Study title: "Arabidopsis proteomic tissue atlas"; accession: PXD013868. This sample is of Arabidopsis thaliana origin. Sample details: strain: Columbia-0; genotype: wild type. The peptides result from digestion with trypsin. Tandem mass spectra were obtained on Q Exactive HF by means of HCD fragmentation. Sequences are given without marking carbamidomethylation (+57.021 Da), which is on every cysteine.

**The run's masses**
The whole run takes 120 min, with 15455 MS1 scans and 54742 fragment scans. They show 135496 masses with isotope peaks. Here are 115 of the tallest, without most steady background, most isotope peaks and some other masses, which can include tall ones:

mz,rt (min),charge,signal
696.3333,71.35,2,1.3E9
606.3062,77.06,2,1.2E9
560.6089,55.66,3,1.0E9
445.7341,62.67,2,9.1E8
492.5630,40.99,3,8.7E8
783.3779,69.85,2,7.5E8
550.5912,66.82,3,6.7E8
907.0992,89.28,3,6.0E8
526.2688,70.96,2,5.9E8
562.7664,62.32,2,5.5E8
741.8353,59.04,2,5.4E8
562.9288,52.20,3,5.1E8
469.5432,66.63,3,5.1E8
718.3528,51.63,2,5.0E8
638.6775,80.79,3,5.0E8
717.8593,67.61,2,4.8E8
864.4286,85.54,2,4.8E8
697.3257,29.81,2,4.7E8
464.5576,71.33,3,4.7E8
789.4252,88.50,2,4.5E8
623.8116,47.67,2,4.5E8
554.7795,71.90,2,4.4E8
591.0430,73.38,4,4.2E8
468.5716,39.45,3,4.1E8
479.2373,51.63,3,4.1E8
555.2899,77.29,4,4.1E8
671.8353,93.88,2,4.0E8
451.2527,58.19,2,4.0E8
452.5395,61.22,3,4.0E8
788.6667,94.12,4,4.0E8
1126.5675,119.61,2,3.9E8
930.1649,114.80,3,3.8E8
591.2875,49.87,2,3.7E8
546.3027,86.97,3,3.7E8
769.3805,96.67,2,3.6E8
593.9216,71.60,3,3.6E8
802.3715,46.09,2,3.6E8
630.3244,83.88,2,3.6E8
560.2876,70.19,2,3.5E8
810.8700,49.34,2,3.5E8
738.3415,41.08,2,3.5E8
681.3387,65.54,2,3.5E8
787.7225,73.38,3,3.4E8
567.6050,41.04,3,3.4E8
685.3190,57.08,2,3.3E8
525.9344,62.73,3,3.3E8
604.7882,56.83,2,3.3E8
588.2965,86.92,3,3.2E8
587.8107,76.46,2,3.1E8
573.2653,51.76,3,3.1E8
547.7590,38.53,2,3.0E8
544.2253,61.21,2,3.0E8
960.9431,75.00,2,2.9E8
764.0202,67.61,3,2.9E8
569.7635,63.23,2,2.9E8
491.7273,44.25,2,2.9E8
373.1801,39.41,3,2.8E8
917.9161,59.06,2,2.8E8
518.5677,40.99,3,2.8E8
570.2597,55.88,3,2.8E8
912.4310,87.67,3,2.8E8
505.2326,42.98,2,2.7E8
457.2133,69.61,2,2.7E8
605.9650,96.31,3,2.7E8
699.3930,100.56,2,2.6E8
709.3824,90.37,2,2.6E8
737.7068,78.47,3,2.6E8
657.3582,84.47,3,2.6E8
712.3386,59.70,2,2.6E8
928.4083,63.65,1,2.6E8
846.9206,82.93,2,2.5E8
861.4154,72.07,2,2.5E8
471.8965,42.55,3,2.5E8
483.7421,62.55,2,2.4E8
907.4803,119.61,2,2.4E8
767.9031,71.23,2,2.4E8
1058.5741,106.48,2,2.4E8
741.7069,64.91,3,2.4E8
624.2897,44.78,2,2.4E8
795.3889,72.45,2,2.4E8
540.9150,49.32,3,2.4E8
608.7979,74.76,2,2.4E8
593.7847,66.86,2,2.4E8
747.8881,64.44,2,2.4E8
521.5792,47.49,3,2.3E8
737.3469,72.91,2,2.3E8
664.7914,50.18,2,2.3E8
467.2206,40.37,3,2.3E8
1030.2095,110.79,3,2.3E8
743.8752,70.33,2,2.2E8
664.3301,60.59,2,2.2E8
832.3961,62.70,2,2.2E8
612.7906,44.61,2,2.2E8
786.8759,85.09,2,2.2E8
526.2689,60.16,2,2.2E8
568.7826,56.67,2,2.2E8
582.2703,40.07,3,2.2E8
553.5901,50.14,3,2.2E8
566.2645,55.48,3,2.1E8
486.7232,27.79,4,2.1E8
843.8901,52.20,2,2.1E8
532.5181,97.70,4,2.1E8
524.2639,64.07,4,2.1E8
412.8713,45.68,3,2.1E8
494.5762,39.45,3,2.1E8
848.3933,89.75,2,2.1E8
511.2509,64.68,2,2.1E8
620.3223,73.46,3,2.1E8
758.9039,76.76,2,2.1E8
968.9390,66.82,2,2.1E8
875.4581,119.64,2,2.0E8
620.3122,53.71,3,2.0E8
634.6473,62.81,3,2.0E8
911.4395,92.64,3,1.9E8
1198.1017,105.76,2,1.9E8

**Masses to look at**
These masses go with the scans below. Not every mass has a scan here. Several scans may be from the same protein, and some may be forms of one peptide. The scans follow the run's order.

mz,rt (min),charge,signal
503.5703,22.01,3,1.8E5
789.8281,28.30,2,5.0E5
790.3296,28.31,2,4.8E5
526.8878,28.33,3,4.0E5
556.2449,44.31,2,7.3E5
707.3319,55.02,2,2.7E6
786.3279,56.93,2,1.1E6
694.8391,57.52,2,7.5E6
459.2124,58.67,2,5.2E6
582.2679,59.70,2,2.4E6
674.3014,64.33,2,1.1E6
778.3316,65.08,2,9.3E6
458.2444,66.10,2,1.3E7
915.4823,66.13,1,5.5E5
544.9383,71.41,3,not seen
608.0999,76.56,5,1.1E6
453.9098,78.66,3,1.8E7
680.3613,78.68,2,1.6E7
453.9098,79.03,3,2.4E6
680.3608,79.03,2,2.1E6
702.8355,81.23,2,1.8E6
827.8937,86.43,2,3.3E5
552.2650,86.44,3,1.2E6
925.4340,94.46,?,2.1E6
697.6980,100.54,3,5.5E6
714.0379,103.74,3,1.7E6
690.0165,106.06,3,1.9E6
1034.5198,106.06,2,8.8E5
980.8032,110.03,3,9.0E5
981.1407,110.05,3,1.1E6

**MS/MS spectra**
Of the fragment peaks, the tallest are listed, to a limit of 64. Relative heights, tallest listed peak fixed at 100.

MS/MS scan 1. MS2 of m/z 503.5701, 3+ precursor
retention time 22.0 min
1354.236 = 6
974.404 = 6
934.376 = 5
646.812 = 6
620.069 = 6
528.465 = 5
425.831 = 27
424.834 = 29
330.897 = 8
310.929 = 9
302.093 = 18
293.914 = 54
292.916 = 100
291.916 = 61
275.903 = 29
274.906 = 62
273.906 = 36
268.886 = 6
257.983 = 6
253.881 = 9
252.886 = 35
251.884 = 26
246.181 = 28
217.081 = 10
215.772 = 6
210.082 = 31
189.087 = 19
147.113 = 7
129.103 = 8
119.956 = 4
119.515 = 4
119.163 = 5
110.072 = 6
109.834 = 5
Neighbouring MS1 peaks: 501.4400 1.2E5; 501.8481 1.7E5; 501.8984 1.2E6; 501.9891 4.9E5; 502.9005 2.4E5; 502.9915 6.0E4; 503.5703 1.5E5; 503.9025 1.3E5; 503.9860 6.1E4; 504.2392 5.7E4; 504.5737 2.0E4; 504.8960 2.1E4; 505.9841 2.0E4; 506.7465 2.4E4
Fragment annotation: no ion series assigned
Assignment: no confident match

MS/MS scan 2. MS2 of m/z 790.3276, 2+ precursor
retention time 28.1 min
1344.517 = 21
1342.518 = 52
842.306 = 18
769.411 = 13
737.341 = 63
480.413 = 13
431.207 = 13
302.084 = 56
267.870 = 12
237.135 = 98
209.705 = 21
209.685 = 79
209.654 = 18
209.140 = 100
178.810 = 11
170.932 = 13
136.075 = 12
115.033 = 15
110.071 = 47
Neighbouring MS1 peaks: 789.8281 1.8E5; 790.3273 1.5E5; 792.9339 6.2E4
Fragment annotation: 737.34 (y6) | 1342.52 (y11) | 237.14 (b2 +HV) | 842.31 (b7) | 209.14 (a2) | 110.07 (imm(H)) | 136.08 (imm(Y))
Assignment: HVNTDCDPSNYEK with an M+1 precursor 60%; or other 40%
Protein: Uncharacterized protein (AXX17_At3g52060, A0A178VKM1) (or a close relative), if the peptide is right

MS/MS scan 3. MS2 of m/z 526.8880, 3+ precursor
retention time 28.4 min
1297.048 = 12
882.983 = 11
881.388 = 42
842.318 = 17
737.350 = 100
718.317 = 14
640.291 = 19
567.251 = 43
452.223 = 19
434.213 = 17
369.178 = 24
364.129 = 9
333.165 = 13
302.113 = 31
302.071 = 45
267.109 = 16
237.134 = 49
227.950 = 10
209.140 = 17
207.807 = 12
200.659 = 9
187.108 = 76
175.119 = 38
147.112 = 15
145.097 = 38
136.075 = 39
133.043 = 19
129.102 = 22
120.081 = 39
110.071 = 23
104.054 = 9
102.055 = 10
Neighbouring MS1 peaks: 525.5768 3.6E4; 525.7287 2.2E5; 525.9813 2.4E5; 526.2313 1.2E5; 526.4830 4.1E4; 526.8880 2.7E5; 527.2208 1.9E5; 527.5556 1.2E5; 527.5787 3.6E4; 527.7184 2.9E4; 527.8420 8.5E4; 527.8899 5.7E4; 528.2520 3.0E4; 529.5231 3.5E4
Fragment annotation: 147.11 (y1 +K) | 640.29 (y5) | 737.35 (y6 +P) | 369.18 (y6++) | 237.13 (b2 +HV) | 452.22 (b4 +NT) | 567.25 (b5 +D) | 842.32 (b7 +CD) | 129.10 (y1-H2O) | 333.17 (b3-H2O) | 434.21 (b4-H2O) | 209.14 (a2) | 102.06 (imm(E)) | 110.07 (imm(H)) | 133.04 (imm(C(cam))) | 136.08 (imm(Y))
Assignment: HVNTDCDPSNYEK 99%
Protein: Uncharacterized protein (AXX17_At3g52060, A0A178VKM1) (or a close relative)

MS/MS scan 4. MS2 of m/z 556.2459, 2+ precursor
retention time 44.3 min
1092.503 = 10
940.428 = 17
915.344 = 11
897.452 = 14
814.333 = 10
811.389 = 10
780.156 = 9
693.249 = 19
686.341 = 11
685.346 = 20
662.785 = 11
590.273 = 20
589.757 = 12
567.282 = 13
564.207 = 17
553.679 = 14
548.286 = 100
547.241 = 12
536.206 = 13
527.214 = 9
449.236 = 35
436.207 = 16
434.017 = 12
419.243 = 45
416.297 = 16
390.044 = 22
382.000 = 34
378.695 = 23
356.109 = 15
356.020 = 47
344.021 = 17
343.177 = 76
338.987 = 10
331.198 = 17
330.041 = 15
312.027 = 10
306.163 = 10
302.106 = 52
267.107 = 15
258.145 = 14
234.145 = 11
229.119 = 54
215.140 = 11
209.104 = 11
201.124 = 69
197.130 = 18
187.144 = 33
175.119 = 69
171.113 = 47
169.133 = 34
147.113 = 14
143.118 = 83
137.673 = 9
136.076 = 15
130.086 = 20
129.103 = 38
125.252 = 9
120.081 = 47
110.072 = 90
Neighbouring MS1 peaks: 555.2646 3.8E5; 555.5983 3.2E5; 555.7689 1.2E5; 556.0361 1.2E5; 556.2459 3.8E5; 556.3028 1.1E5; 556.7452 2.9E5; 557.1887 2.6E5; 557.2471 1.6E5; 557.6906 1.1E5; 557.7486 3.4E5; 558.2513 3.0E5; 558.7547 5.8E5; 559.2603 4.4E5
Fragment annotation: 175.12 (y1 +R) | 306.16 (y2 +M) | 419.24 (y3 +L) | 548.29 (y4 +E) | 685.35 (y5 +H) | 343.18 (y5++) | 378.70 (y6++ +A) | 436.21 (y7++ +D) | 356.11 (b3 +[Gln->pyro-Glu]-QED) | 564.21 (b5 +AH) | 693.25 (b6 +E) | 547.24 (p-H2O++) | 110.07 (imm(H))
Assignment: [Gln->pyro-Glu]-QEDAHELMR 99%
Protein: Ubiquitin carboxyl-terminal hydrolase 19 (UBP19, Q9SJA1)

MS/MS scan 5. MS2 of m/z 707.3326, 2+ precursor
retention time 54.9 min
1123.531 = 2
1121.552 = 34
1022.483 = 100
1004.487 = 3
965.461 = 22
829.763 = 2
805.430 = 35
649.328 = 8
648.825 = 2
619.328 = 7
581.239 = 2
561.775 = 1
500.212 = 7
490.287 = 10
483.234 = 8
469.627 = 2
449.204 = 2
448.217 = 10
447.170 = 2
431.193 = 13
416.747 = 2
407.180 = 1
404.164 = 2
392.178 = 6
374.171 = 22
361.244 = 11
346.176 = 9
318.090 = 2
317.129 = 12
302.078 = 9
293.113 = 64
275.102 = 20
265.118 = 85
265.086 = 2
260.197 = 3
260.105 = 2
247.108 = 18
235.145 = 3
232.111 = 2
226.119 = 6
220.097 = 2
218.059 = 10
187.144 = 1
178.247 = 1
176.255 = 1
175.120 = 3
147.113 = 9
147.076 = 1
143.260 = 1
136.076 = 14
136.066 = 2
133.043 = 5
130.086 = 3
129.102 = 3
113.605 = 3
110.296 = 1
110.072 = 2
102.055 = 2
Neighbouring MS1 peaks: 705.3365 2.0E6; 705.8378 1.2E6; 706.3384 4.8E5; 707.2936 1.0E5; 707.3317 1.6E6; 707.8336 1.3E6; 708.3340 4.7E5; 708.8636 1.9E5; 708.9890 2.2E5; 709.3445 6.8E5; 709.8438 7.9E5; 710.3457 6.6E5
Fragment annotation: 147.11 (y1 +K) | 260.20 (y2 +L) | 361.24 (y3 +T) | 490.29 (y4 +E) | 619.33 (y5 +E) | 805.43 (y7 +VS) | 965.46 (y8 +C) | 483.23 (y8++) | 1022.48 (y9 +G) | 1121.55 (y10 +V) | 293.11 (b2 +EY) | 392.18 (b3 +V) | 449.20 (b4 +G) | 129.10 (y1-H2O) | 130.09 (y1-NH3) | 275.10 (b2-H2O) | 374.17 (b3-H2O) | 431.19 (b4-H2O) | 102.06 (a1) | 265.12 (a2) | 218.06 (internal-GC) | 232.11 (internal-CV-CO) | 260.11 (internal-CV) | 317.13 (internal-VGC) | 447.17 (internal-SEET) | 133.04 (imm(C(cam))) | 136.08 (imm(Y))
Assignment: EYVGCVSEETLK 99%
Protein: Proteinaceous RNase P 2 (PRORP2, Q680B9)

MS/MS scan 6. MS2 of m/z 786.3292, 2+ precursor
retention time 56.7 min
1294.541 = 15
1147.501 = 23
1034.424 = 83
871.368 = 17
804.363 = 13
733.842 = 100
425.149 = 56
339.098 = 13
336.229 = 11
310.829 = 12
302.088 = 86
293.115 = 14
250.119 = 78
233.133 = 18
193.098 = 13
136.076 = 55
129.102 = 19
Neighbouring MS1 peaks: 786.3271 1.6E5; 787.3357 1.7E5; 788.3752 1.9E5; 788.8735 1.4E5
Fragment annotation: 871.37 (y7) | 1034.42 (y8 +Y) | 1147.50 (y9 +I) | 1294.54 (y10 +M[Oxidation]) | 425.15 (b3 +NYM[Oxidation]) | 129.10 (y1-H2O) | 250.12 (a2) | 136.08 (imm(Y))
Assignment: NYM[Oxidation]IYNYCTDAK 90%
Protein: Xyloglucan endotransglucosylase/hydrolase protein 22 (XTH22, Q38857) (or a close relative)

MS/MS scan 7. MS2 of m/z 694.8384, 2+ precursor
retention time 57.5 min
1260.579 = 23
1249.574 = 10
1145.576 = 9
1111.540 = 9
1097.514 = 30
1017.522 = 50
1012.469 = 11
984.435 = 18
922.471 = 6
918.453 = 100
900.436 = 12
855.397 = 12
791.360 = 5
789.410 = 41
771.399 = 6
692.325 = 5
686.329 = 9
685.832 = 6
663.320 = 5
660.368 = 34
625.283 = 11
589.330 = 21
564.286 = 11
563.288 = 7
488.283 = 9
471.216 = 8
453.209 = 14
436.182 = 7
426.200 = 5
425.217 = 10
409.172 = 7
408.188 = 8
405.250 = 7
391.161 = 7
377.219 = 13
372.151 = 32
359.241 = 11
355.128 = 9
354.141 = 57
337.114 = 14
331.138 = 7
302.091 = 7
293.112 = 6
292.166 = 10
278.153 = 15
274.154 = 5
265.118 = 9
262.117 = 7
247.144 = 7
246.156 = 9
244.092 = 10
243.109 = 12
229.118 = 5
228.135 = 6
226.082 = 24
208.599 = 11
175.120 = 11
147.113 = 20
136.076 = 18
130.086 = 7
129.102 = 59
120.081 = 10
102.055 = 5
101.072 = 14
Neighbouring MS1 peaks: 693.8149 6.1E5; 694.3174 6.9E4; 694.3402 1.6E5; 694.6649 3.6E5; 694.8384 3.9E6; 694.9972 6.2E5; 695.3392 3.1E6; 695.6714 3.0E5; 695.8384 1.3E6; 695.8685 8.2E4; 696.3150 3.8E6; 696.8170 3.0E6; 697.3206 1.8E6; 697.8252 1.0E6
Fragment annotation: 147.11 (y1 +K) | 278.15 (y2 +M) | 377.22 (y3 +V) | 563.29 (y5 +AD) | 692.33 (y6 +E) | 855.40 (y7 +Y) | 984.44 (y8 +E) | 1097.51 (y9 +L) | 1260.58 (y10 +Y) | 292.17 (b2 +KY) | 405.25 (b3 +L) | 1012.47 (b8) | 1111.54 (b9 +V) | 129.10 (y1-H2O) | 130.09 (y1-NH3) | 274.15 (b2-H2O) | 685.83 (p-H2O++) | 686.33 (p-NH3++) | 102.06 (imm(E)) | 136.08 (imm(Y))
Assignment: KYLEYEADVMK 99%
Protein: NADH dehydrogenase [ubiquinone] 1 alpha subcomplex subunit 13-A (MEE4, Q8RWA7) (or a close relative)
Likely also present: ENQVEEATELAR, charge 2, m/z 694.84; its peaks: 175.12 (y1) | 244.09 (b2) | 246.16 (y2) | 359.24 (y3) | 372.15 (b3) | 488.28 (y4) | 589.33 (y5) | 660.37 (y6) | 789.41 (y7) | 918.45 (y8) | 1017.52 (y9) | 1145.58 (y10)

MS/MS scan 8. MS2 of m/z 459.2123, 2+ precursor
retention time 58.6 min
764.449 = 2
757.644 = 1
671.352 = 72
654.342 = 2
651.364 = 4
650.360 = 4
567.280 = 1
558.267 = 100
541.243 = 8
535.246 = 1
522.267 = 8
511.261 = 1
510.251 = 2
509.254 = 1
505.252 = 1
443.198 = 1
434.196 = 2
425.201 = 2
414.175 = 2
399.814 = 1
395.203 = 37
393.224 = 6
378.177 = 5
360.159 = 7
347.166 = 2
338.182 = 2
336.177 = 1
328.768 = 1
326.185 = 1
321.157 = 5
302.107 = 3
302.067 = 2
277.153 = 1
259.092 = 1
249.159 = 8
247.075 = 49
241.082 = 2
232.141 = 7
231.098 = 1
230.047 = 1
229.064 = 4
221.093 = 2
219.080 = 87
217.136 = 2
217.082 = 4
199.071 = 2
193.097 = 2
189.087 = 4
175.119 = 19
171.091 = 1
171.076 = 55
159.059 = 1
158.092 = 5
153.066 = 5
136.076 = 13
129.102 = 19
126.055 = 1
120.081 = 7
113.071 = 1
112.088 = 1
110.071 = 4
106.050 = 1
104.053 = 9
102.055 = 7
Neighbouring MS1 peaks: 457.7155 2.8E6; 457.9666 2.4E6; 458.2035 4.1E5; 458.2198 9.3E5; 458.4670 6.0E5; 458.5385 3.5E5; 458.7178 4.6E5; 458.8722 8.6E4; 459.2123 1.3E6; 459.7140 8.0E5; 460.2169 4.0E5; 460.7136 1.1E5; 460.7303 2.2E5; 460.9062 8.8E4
Fragment annotation: 175.12 (y1 +R) | 338.18 (y2 +Y) | 395.20 (y3 +G) | 558.27 (y4 +Y) | 671.35 (y5 +L) | 336.18 (y5++) | 247.08 (b2 +DM) | 360.16 (b3 +L) | 158.09 (y1-NH3) | 321.16 (y2-NH3) | 378.18 (y3-NH3) | 541.24 (y4-NH3) | 229.06 (b2-H2O) | 219.08 (a2) | 193.10 (internal-YG-CO) | 221.09 (internal-YG) | 249.16 (internal-LY-CO) | 277.15 (internal-LY) | 104.05 (imm(M)) | 112.09 (imm(R-NH3)) | 136.08 (imm(Y))
Assignment: DMLYGYR 99%
Protein: Isoamylase 1, chloroplastic (ISA1, O04196)

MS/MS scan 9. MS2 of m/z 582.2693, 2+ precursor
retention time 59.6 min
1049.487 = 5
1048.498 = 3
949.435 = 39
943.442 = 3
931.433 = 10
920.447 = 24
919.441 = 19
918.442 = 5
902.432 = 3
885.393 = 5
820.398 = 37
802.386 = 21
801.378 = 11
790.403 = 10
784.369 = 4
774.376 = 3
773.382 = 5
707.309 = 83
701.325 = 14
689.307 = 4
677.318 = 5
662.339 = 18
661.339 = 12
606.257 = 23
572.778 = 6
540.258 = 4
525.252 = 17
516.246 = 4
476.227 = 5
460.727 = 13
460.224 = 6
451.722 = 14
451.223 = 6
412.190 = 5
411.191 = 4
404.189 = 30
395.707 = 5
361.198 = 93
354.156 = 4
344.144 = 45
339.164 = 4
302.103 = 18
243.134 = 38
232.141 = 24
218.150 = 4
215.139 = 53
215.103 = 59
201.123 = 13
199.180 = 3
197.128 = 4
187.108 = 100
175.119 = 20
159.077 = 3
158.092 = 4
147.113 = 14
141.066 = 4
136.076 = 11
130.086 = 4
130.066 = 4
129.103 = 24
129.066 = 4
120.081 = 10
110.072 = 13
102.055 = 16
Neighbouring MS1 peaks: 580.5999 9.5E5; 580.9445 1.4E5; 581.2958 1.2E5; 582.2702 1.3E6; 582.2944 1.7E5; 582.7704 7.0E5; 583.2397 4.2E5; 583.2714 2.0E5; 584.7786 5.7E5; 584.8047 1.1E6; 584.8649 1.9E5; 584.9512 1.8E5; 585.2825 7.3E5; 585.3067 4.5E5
Fragment annotation: 175.12 (y1 +R) | 232.14 (y2 +G) | 404.19 (y4 +GD) | 606.26 (y5 +W[Oxidation]) | 707.31 (y6 +T) | 354.16 (y6++) | 820.40 (y7 +I) | 949.44 (y8 +E) | 1048.50 (y9 +V) | 215.10 (b2 +DV) | 344.14 (b3 +E) | 158.09 (y1-NH3) | 689.31 (y6-H2O) | 802.39 (y7-H2O) | 931.43 (y8-H2O) | 516.25 (y9-NH3++) | 540.26 (b5-H2O) | 187.11 (a2) | 197.13 (internal-IT-H2O) | 215.14 (internal-IT) | 243.13 (internal-EI) | 102.06 (imm(E))
Assignment: DVEITW[Oxidation]GDGR 75%; or other 25%
Protein: Xyloglucan endotransglucosylase/hydrolase protein 22 (XTH22, Q38857) (or a close relative), if the peptide is right

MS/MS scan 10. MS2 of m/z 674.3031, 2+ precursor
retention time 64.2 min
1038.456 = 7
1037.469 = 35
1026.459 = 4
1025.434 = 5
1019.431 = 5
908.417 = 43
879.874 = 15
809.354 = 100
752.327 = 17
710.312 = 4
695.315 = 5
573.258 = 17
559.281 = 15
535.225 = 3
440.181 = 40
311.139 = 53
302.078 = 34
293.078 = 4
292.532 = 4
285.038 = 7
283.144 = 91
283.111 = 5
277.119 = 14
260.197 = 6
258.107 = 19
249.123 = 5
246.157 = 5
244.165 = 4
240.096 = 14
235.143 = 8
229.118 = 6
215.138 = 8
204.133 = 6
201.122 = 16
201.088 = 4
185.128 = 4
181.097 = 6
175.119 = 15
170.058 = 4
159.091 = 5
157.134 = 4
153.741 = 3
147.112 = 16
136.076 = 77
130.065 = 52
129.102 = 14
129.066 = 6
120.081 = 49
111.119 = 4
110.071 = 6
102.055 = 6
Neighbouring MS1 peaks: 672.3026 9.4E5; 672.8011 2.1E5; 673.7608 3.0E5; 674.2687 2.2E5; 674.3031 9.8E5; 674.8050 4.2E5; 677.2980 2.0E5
Fragment annotation: 175.12 (y1 +R) | 695.32 (y7) | 752.33 (y8 +G) | 809.35 (y9 +G) | 908.42 (y10 +V) | 1037.47 (y11 +E) | 311.14 (b2 +YF) | 440.18 (b3 +E) | 710.31 (b7) | 283.14 (a2) | 201.12 (internal-EV-CO) | 229.12 (internal-EV) | 249.12 (internal-FE-CO) | 277.12 (internal-FE) | 102.06 (imm(E)) | 120.08 (imm(F)) | 136.08 (imm(Y))
Assignment: YFEVGGGSGGFDR 99%
Protein: Ubiquitin carboxyl-terminal hydrolase 19 (UBP19, Q9SJA1)

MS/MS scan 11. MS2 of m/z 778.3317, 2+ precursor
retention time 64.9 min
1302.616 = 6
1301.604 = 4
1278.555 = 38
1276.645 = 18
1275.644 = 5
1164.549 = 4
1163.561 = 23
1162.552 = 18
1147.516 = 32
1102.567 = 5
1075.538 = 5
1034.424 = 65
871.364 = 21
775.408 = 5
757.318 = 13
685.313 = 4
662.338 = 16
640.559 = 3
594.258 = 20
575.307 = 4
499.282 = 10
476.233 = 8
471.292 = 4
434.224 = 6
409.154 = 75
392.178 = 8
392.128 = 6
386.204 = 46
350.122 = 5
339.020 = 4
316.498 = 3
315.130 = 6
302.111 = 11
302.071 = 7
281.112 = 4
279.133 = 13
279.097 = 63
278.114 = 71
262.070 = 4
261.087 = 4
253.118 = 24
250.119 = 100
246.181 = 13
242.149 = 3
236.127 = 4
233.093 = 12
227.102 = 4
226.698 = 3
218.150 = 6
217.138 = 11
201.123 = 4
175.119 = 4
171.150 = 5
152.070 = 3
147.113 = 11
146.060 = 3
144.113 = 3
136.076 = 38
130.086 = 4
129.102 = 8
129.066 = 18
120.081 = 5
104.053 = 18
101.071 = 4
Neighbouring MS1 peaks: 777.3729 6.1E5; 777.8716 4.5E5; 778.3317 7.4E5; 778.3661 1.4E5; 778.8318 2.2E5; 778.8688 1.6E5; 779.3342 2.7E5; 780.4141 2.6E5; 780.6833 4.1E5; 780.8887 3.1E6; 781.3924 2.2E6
Relative to scan 6, the neutral mass is about 16.00 Da lighter. The peaks in common include scan 6's y7, y8 and y9. Moved by the same mass: scan 6's b3 to 409.15, y10 to 1278.56.
Fragment annotation: 147.11 (y1 +K) | 218.15 (y2 +A) | 434.22 (y4 +TD) | 594.26 (y5 +C) | 757.32 (y6 +Y) | 871.36 (y7 +N) | 1034.42 (y8 +Y) | 1147.52 (y9 +I) | 1278.56 (y10 +M) | 278.11 (b2 +NY) | 409.15 (b3 +M) | 129.10 (y1-H2O) | 130.09 (y1-NH3) | 201.12 (y2-NH3) | 261.09 (b2-NH3) | 392.13 (b3-NH3) | 250.12 (a2) | 104.05 (imm(M)) | 136.08 (imm(Y))
Assignment: NYMIYNYCTDAK 99%
Protein: Xyloglucan endotransglucosylase/hydrolase protein 22 (XTH22, Q38857) (or a close relative)

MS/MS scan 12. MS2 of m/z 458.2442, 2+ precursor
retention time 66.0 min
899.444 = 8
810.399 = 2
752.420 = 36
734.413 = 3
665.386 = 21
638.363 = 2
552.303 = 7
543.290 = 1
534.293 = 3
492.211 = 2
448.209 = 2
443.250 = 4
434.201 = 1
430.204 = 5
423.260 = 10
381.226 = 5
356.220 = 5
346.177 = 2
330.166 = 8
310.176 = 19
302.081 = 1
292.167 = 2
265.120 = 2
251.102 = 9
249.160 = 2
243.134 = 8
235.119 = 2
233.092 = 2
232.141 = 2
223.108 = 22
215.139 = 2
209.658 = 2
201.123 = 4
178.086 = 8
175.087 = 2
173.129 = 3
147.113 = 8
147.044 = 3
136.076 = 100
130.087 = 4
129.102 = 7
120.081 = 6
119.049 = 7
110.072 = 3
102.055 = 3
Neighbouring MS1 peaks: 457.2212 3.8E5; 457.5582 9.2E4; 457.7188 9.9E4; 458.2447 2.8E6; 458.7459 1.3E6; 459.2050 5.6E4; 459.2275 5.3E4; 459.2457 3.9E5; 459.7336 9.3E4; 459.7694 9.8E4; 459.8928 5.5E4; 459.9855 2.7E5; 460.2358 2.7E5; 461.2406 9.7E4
Fragment annotation: 147.11 (y1 +K) | 310.18 (y2 +Y) | 423.26 (y3 +L) | 552.30 (y4 +E) | 665.39 (y5 +L) | 752.42 (y6 +S) | 251.10 (b2 +YS) | 129.10 (y1-H2O) | 130.09 (y1-NH3) | 292.17 (y2-H2O) | 534.29 (y4-H2O) | 734.41 (y6-H2O) | 233.09 (b2-H2O) | 346.18 (b3-H2O) | 223.11 (a2) | 173.13 (internal-SL-CO) | 201.12 (internal-SL) | 215.14 (internal-LE-CO) | 243.13 (internal-LE) | 330.17 (internal-SLE) | 356.22 (internal-LEL) | 443.25 (internal-SLEL) | 102.06 (imm(E)) | 136.08 (imm(Y))
Assignment: YSLELYK 99%
Protein: Translation initiation factor IF3-1, mitochondrial (IF3-1, Q6NLP2)

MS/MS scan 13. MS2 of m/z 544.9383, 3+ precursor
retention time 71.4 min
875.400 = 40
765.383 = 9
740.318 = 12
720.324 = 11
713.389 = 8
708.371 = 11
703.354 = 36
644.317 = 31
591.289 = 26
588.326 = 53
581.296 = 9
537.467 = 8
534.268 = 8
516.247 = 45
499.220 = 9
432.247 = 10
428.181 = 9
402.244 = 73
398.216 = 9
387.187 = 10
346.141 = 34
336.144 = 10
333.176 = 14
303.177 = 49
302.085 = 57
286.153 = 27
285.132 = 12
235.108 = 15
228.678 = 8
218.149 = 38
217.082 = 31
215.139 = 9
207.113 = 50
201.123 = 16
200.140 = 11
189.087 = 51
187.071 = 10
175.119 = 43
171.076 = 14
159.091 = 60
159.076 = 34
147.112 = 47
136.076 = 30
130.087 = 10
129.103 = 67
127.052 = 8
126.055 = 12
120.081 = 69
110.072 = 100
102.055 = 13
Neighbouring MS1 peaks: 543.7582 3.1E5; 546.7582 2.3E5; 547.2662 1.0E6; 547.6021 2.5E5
Fragment annotation: 175.12 (y1 +R) | 303.18 (y2 +Q) | 402.24 (y3 +V) | 588.33 (y4 +W) | 703.35 (y5 +D) | 875.40 (y7 +GD) | 708.37 (y12++) | 217.08 (b2 +SE) | 644.32 (b6) | 286.15 (y2-NH3) | 189.09 (a2) | 102.06 (imm(E)) | 159.09 (imm(W))
Assignment: SEAKDLLGDDWVQR with an M+1 precursor 99%
Protein: Exocyst complex component EXO70A1 (EXO70A1, Q9LZD3)

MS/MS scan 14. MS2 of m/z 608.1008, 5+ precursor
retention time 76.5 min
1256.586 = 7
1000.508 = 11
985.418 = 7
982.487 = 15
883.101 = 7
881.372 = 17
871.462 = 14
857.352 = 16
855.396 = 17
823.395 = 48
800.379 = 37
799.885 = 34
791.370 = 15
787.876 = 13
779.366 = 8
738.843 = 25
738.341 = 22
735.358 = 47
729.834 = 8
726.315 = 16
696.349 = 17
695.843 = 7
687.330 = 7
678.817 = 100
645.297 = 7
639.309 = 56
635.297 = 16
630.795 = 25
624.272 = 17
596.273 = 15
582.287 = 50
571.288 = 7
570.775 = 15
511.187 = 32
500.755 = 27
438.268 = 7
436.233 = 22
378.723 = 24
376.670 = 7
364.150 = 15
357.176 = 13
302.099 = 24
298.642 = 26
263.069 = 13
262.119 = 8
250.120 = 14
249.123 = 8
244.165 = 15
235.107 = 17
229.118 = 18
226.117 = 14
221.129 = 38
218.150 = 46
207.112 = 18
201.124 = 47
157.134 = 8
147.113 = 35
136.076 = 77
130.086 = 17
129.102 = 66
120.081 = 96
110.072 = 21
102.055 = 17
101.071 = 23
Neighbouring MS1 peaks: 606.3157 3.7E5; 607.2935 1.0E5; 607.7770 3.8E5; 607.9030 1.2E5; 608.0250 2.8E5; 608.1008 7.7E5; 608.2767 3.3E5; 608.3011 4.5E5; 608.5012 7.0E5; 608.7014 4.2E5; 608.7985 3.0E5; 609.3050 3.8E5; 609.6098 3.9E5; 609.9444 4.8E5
Fragment annotation: 147.11 (y1 +K) | 218.15 (y2 +A) | 378.72 (y7++) | 871.46 (y8 +D) | 436.23 (y8++) | 1000.51 (y9 +E) | 500.76 (y9++) | 582.29 (y10++ +Y) | 639.31 (y11++ +N) | 262.12 (b2 +FN) | 738.34 (b12++) | 787.88 (b13++ +V) | 823.40 (b14++ +A) | 129.10 (y1-H2O) | 130.09 (y1-NH3) | 201.12 (y2-NH3) | 982.49 (y9-H2O) | 630.80 (y11-NH3++) | 729.83 (b12-NH3++) | 779.37 (b13-NH3++) | 229.12 (internal-VE) | 302.10 (internal-EDG) | 102.06 (imm(E)) | 110.07 (imm(H)) | 120.08 (imm(F)) | 136.08 (imm(Y)) | 738.84 (b12++ 13C)
Assignment: FNKPSGYFFHYSVAINYEDGRPVEAK with an M+1 precursor 90%
Protein: Protein argonaute 9 (AGO9, Q84VQ0)

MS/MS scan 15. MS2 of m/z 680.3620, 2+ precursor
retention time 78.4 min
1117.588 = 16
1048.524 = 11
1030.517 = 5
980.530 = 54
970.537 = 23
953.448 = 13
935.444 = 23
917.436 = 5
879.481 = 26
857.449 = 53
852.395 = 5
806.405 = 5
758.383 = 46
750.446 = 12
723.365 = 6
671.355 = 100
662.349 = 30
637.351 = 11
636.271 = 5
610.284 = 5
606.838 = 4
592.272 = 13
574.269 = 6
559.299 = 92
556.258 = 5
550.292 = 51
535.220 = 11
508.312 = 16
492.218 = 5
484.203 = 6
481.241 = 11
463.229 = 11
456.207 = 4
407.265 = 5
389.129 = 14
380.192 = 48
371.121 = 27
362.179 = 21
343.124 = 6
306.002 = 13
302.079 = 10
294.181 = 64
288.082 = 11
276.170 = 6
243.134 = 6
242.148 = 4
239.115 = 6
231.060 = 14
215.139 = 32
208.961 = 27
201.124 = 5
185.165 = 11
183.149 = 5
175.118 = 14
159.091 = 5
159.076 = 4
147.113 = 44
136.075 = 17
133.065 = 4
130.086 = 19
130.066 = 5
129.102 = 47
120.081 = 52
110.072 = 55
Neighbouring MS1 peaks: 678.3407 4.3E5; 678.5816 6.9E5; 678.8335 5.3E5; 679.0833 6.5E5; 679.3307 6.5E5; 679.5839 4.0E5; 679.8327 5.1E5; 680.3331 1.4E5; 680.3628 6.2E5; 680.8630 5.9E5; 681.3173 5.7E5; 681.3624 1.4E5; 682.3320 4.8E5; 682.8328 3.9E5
Fragment annotation: 147.11 (y1 +K) | 294.18 (y2 +F) | 407.27 (y3 +I) | 508.31 (y4 +T) | 637.35 (y5 +E) | 750.45 (y6 +I) | 879.48 (y7 +E) | 980.53 (y8 +T) | 1117.59 (y9 +H) | 559.30 (y9++) | 243.13 (b2 +EL) | 380.19 (b3 +H) | 481.24 (b4 +T) | 610.28 (b5 +E) | 723.37 (b6 +I) | 953.45 (b8 +ET) | 129.10 (y1-H2O) | 130.09 (y1-NH3) | 276.17 (y2-H2O) | 550.29 (y9-H2O++) | 606.84 (y10-H2O++) | 362.18 (b3-H2O) | 463.23 (b4-H2O) | 592.27 (b5-H2O) | 935.44 (b8-H2O) | 1048.52 (b9-H2O) | 215.14 (a2) | 671.36 (p-H2O++) | 239.12 (internal-HT) | 110.07 (imm(H)) | 120.08 (imm(F))
Assignment: ELHTEIETIFK 99%
Protein: Exocyst complex component EXO70A1 (EXO70A1, Q9LZD3)

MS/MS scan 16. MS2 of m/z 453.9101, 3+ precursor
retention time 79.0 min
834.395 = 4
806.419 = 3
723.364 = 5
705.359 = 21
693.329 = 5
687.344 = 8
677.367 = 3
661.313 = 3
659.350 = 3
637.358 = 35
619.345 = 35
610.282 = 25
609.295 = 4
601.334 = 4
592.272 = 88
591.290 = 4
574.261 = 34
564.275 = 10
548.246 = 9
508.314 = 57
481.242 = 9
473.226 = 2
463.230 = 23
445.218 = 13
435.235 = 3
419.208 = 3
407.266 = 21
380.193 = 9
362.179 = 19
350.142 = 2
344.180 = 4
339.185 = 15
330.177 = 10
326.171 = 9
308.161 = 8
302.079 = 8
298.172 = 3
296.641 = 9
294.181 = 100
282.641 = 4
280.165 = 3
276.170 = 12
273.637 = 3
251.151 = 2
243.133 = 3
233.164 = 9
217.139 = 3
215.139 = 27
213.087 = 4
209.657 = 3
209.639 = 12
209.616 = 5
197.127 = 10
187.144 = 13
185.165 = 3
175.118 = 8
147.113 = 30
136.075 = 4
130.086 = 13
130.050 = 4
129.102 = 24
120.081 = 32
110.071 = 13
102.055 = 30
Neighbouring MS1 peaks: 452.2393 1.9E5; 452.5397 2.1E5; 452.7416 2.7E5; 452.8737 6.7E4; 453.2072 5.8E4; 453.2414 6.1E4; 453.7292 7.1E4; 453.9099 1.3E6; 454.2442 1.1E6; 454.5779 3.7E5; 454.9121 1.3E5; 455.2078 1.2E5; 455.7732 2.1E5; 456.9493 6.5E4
The same neutral mass as scan 15, at another charge. Recurring here: scan 15's b4, b5, b6, y1, y2, y3, y4 and y5.
Fragment annotation: 147.11 (y1 +K) | 294.18 (y2 +F) | 407.27 (y3 +I) | 508.31 (y4 +T) | 637.36 (y5 +E) | 243.13 (b2 +EL) | 380.19 (b3 +H) | 481.24 (b4 +T) | 610.28 (b5 +E) | 723.36 (b6 +I) | 129.10 (y1-H2O) | 130.09 (y1-NH3) | 276.17 (y2-H2O) | 619.35 (y5-H2O) | 362.18 (b3-H2O) | 463.23 (b4-H2O) | 592.27 (b5-H2O) | 296.64 (b5-H2O++) | 705.36 (b6-H2O) | 834.40 (b7-H2O) | 102.06 (a1) | 215.14 (a2) | 251.15 (internal-LH) | 326.17 (internal-TEI-H2O) | 344.18 (internal-TEI) | 473.23 (internal-TEIE) | 110.07 (imm(H)) | 120.08 (imm(F))
Assignment: ELHTEIETIFK 99%
Protein: Exocyst complex component EXO70A1 (EXO70A1, Q9LZD3)

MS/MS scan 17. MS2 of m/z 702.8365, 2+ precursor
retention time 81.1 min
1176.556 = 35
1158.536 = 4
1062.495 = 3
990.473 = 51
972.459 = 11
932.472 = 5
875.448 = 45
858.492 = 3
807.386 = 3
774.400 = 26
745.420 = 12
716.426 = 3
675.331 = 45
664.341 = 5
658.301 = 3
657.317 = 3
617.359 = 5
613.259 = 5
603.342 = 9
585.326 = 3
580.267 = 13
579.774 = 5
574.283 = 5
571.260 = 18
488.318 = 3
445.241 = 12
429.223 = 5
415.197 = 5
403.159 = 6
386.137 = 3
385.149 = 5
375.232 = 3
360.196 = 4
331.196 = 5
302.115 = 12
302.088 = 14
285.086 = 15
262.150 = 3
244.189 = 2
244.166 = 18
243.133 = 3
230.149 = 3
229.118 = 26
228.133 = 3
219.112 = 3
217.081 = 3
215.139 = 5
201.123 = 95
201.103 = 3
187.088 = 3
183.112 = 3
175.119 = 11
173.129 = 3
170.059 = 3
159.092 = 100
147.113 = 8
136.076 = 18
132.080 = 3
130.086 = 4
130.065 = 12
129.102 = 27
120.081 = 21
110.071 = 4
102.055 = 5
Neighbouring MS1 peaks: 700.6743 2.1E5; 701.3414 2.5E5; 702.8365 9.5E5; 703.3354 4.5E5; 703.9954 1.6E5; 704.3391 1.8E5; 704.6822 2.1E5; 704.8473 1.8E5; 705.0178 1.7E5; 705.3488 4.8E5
Fragment annotation: 147.11 (y1 +K) | 244.17 (y2 +P) | 331.20 (y3 +S) | 445.24 (y4 +N) | 574.28 (y5 +E) | 675.33 (y6 +T) | 774.40 (y7 +V) | 875.45 (y8 +T) | 990.47 (y9 +D) | 1176.56 (y10 +W) | 229.12 (b2 +DI) | 415.20 (b3 +W) | 129.10 (y1-H2O) | 130.09 (y1-NH3) | 657.32 (y6-H2O) | 658.30 (y6-NH3) | 429.22 (y8-H2O++) | 972.46 (y9-H2O) | 1158.54 (y10-H2O) | 579.77 (y10-H2O++) | 580.27 (y10-NH3++) | 613.26 (b5-H2O) | 201.12 (a2) | 217.08 (internal-DT) | 302.12 (internal-WD) | 385.15 (internal-WDT-H2O) | 403.16 (internal-WDT) | 102.06 (imm(E)) | 159.09 (imm(W))
Assignment: DIWDTVTENSPK 99%
Protein: Homologous-pairing protein 2 homolog (HOP2, Q9FX64)

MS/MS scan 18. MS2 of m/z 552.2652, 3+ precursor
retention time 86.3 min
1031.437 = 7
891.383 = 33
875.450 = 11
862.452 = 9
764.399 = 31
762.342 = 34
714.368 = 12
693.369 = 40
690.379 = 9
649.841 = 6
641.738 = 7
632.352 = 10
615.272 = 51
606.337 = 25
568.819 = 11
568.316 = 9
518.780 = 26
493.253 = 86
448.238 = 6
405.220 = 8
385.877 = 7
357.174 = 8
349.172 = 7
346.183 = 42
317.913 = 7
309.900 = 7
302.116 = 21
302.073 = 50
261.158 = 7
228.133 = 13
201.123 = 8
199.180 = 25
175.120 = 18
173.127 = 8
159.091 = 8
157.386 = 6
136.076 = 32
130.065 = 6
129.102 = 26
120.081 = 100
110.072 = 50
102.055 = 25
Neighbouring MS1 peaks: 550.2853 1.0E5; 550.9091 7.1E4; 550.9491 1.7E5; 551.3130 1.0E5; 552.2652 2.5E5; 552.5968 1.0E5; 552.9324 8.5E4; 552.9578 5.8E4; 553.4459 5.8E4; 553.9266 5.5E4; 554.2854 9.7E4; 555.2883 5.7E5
Fragment annotation: 175.12 (y1 +R) | 346.18 (y3 +GN) | 493.25 (y4 +F) | 606.34 (y5 +L) | 693.37 (y6 +S) | 764.40 (y7 +A) | 615.27 (b5) | 762.34 (b6 +F) | 891.38 (b7 +E) | 1031.44 (b9-H2O) | 173.13 (internal-SL-CO) | 201.12 (internal-SL) | 261.16 (internal-LF) | 102.06 (imm(E)) | 120.08 (imm(F))
Assignment: RDDIDFEASLFGNR 99%
Protein: Ubiquitin carboxyl-terminal hydrolase 19 (UBP19, Q9SJA1)

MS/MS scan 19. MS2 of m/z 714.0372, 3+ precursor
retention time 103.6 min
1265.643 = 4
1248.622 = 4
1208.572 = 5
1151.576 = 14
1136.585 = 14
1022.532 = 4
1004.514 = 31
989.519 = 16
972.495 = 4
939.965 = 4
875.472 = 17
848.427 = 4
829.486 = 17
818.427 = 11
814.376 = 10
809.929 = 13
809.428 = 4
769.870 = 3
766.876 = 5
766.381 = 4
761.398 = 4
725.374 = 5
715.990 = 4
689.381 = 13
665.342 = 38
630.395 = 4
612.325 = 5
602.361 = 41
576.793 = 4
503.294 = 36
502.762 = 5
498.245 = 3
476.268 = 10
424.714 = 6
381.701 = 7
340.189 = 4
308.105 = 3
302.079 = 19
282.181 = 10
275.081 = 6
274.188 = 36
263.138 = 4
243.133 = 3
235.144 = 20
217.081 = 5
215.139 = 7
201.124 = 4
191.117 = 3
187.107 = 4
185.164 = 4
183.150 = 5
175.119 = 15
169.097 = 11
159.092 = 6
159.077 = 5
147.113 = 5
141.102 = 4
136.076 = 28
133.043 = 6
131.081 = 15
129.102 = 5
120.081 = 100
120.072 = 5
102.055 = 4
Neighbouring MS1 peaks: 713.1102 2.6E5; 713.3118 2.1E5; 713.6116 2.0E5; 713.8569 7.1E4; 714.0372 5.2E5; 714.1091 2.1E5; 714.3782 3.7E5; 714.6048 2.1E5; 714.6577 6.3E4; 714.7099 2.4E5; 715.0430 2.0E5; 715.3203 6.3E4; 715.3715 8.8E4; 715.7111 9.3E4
Fragment annotation: 175.12 (y1 +R) | 503.29 (y4 +SLQ) | 602.36 (y5 +V) | 829.49 (y7 +NL) | 989.52 (y8 +C) | 1136.59 (y9 +F) | 1265.64 (y10 +E) | 665.34 (b5) | 381.70 (b6++ +P) | 875.47 (b7 +I) | 1004.51 (b8 +E) | 502.76 (b8++) | 1151.58 (b9 +F) | 769.87 (b12++ +CNL) | 972.50 (y8-NH3) | 1248.62 (y10-NH3) | 169.10 (internal-VS-H2O) | 187.11 (internal-VS) | 201.12 (internal-SL) | 215.14 (internal-IE-CO) | 243.13 (internal-IE) | 275.08 (internal-CN) | 308.11 (internal-FC) | 340.19 (internal-PIE) | 102.06 (imm(E)) | 120.08 (imm(F)) | 133.04 (imm(C(cam))) | 136.08 (imm(Y))
Assignment: RPTYFPIEFCNLVSLQR 99%
Protein: Protein argonaute 9 (AGO9, Q84VQ0)
Likely also present: FAPHEGTKPFICFIGEGFENVSELK, charge 4, m/z 714.10; its peaks: 147.11 (y1) | 476.27 (y4) | 689.38 (y6) | 818.43 (y7) | 1208.57 (y11)

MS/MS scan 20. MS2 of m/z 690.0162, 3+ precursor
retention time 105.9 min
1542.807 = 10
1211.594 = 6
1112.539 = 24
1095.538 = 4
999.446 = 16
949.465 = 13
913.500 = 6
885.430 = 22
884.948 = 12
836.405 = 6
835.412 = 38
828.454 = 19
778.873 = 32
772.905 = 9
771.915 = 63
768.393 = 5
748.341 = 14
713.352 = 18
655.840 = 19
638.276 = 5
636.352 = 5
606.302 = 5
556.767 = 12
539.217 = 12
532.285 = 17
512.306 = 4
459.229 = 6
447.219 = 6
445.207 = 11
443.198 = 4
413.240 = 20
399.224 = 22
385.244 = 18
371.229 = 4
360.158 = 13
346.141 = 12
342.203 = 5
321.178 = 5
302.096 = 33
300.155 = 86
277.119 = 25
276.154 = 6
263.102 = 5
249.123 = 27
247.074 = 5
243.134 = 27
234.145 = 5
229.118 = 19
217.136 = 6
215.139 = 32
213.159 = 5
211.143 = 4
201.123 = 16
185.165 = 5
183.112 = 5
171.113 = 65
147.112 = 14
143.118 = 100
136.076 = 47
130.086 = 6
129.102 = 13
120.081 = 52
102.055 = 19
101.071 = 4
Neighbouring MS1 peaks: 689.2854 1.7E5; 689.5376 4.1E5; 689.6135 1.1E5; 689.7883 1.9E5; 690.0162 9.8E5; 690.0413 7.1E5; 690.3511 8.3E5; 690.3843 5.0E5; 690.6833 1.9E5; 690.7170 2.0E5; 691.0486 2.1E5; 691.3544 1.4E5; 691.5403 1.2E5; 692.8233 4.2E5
Fragment annotation: 147.11 (y1 +K) | 276.15 (y2 +E) | 447.22 (y4 +GN) | 748.34 (y7 +TAE) | 443.20 (y8++ +H) | 999.45 (y9 +N) | 1112.54 (y10 +L) | 556.77 (y10++) | 1211.59 (y11 +V) | 606.30 (y11++) | 655.84 (y12++ +V) | 713.35 (y13++ +D) | 778.87 (y14++ +M) | 835.41 (y15++ +I) | 884.95 (y16++ +V) | 949.47 (y17++ +E) | 171.11 (b2 +GI) | 300.16 (b3 +E) | 399.22 (b4 +V) | 512.31 (b5 +I) | 129.10 (y1-H2O) | 130.09 (y1-NH3) | 143.12 (a2) | 371.23 (a4) | 185.17 (internal-VI-CO) | 201.12 (internal-EV-CO) | 213.16 (internal-VI) | 215.14 (internal-IE-CO) | 229.12 (internal-EV) | 243.13 (internal-IE) | 247.07 (internal-MD) | 342.20 (internal-IEV) | 346.14 (internal-MDV) | 360.16 (internal-IMD) | 445.21 (internal-MDVV) | 459.23 (internal-VIMD) | 102.06 (imm(E))
Assignment: GIEVIMDVVLNHTAEGNEK 99%
Protein: Isoamylase 1, chloroplastic (ISA1, O04196)

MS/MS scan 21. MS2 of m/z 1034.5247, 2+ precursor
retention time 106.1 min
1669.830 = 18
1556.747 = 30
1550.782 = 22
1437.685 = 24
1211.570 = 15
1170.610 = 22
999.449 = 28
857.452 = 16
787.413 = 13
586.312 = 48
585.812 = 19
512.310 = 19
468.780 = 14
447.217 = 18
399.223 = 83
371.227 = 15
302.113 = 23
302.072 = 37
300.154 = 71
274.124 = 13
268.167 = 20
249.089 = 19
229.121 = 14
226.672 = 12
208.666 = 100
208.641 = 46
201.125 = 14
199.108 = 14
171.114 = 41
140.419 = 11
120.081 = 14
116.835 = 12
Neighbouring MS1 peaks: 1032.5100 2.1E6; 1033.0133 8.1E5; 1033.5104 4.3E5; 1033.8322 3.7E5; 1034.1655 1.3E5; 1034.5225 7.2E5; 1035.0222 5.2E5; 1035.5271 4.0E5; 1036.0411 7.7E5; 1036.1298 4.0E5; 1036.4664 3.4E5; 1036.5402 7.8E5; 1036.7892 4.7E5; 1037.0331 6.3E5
The same neutral mass as scan 20, in a different charge state and at about the same time. The peaks in common include that scan's b2, b3, b4, b5, y4 and y9.
Fragment annotation: 447.22 (y4) | 999.45 (y9) | 1556.75 (y14) | 1669.83 (y15 +I) | 171.11 (b2 +GI) | 300.15 (b3 +E) | 399.22 (b4 +V) | 512.31 (b5 +I) | 857.45 (b8 +MDV)
Assignment: GIEVIMDVVLNHTAEGNEK 90%
Protein: Isoamylase 1, chloroplastic (ISA1, O04196)

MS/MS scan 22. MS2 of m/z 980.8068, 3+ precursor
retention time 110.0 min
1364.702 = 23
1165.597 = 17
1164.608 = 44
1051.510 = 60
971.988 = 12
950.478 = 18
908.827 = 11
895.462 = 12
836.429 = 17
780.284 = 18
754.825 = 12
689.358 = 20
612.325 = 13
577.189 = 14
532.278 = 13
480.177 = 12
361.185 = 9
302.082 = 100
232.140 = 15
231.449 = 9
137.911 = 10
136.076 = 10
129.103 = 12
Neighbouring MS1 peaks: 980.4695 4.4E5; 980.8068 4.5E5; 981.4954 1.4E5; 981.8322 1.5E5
Fragment annotation: 232.14 (y2 +GR) | 361.19 (y3 +E) | 689.36 (y6 +TQV) | 836.43 (y7 +F) | 950.48 (y8 +N) | 1051.51 (y9 +T) | 1164.61 (y10 +I) | 1364.70 (y12 +SI) | 480.18 (b4) | 780.28 (b7 +NAD) | 577.19 (b5-NH3) | 136.08 (imm(Y))
Assignment: DSNYNADPVLQDSGVSIITNFTQVEGR with an M+1 precursor 90%
Protein: Protein argonaute 9 (AGO9, Q84VQ0)

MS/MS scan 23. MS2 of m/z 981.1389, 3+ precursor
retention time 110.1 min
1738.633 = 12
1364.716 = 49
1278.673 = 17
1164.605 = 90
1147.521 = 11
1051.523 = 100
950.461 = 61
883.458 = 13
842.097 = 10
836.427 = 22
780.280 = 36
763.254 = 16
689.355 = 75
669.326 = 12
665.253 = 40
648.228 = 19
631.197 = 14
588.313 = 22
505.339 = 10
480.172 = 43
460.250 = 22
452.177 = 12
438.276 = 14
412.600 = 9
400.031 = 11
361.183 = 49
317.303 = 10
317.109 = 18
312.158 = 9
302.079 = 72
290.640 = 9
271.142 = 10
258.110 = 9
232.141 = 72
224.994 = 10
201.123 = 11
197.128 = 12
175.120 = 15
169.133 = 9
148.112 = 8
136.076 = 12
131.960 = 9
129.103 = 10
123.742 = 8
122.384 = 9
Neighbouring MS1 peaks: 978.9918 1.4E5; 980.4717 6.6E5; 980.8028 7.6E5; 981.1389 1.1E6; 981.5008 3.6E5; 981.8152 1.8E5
Fragment annotation: 175.12 (y1 +R) | 232.14 (y2 +G) | 361.18 (y3 +E) | 460.25 (y4 +V) | 588.31 (y5 +Q) | 689.36 (y6 +T) | 836.43 (y7 +F) | 950.46 (y8 +N) | 1051.52 (y9 +T) | 1164.61 (y10 +I) | 1364.72 (y12 +SI) | 317.11 (b3 +DSN) | 480.17 (b4 +Y) | 665.25 (b6 +NA) | 780.28 (b7 +D) | 648.23 (b6-NH3) | 763.25 (b7-NH3) | 452.18 (a4) | 169.13 (internal-PV-CO) | 197.13 (internal-PV) | 201.12 (internal-SI) | 312.16 (internal-DPV) | 136.08 (imm(Y))
Assignment: DSNYNADPVLQDSGVSIITNFTQVEGR with an M+2 precursor 95%
Protein: Protein argonaute 9 (AGO9, Q84VQ0)

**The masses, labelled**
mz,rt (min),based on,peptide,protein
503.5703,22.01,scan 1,unlabelled,-
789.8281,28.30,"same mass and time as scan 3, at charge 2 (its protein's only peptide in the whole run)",HVNTDCDPSNYEK,Uncharacterized protein (A0A178VKM1) (or a close relative) (rests on one peptide)
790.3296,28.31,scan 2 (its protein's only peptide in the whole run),HVNTDCDPSNYEK with an M+1 precursor (uncertain),"Uncharacterized protein (A0A178VKM1) (or a close relative), if the peptide is right (rests on one peptide)"
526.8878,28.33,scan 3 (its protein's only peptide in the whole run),HVNTDCDPSNYEK,Uncharacterized protein (A0A178VKM1) (or a close relative) (rests on one peptide)
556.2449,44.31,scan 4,[Gln->pyro-Glu]-QEDAHELMR,UBP19
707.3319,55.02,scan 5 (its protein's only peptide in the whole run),EYVGCVSEETLK,PRORP2 (rests on one peptide)
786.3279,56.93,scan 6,NYM[Oxidation]IYNYCTDAK,XTH22 (or a close relative)
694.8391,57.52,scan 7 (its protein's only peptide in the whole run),KYLEYEADVMK,MEE4 (or a close relative) (rests on one peptide)
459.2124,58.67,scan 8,DMLYGYR,ISA1
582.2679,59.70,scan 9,DVEITW[Oxidation]GDGR (uncertain),"XTH22 (or a close relative), if the peptide is right"
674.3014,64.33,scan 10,YFEVGGGSGGFDR,UBP19
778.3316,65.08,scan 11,NYMIYNYCTDAK,XTH22 (or a close relative)
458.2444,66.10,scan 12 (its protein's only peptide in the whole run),YSLELYK,IF3-1 (rests on one peptide)
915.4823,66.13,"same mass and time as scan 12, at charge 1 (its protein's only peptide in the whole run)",YSLELYK,IF3-1 (rests on one peptide)
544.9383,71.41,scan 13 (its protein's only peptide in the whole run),SEAKDLLGDDWVQR with an M+1 precursor,EXO70A1 (rests on one peptide)
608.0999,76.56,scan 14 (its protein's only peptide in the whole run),FNKPSGYFFHYSVAINYEDGRPVEAK with an M+1 precursor,AGO9 (rests on one peptide)
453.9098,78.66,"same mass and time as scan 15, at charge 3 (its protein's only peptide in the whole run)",ELHTEIETIFK,EXO70A1 (rests on one peptide)
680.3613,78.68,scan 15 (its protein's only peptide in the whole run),ELHTEIETIFK,EXO70A1 (rests on one peptide)
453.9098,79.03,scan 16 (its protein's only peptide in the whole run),ELHTEIETIFK,EXO70A1 (rests on one peptide)
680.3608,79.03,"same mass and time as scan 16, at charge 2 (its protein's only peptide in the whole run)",ELHTEIETIFK,EXO70A1 (rests on one peptide)
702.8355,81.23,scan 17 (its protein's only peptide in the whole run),DIWDTVTENSPK,HOP2 (rests on one peptide)
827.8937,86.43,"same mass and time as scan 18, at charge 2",RDDIDFEASLFGNR,UBP19
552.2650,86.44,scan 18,RDDIDFEASLFGNR,UBP19
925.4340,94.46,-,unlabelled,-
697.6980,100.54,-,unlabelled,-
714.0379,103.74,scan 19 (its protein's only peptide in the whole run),RPTYFPIEFCNLVSLQR,AGO9 (rests on one peptide)
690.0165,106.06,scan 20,GIEVIMDVVLNHTAEGNEK,ISA1
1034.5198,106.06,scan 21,GIEVIMDVVLNHTAEGNEK,ISA1
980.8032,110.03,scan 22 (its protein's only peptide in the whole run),DSNYNADPVLQDSGVSIITNFTQVEGR with an M+1 precursor,AGO9 (rests on one peptide)
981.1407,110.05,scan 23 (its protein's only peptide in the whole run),DSNYNADPVLQDSGVSIITNFTQVEGR with an M+2 precursor,AGO9 (rests on one peptide)

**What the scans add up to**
- Scans 4, 10 and 18: 3 peptides of Ubiquitin carboxyl-terminal hydrolase 19 (UBP19, Q9SJA1). These scans cover residues 38-50, 114-127 and 257-265 of its 672 residues.
- Scans 8, 20 and 21: 2 peptides of Isoamylase 1, chloroplastic (ISA1, O04196). These scans cover residues 140-146 and 329-347 of its 783 residues.
- Scans 13, 15 and 16: 2 peptides of Exocyst complex component EXO70A1 (EXO70A1, Q9LZD3). These scans cover residues 344-354 and 485-498 of its 638 residues.
- Scans 14, 19, 22 and 23: 3 peptides of Protein argonaute 9 (AGO9, Q84VQ0). These scans cover residues 61-86, 367-383 and 417-443 of its 896 residues.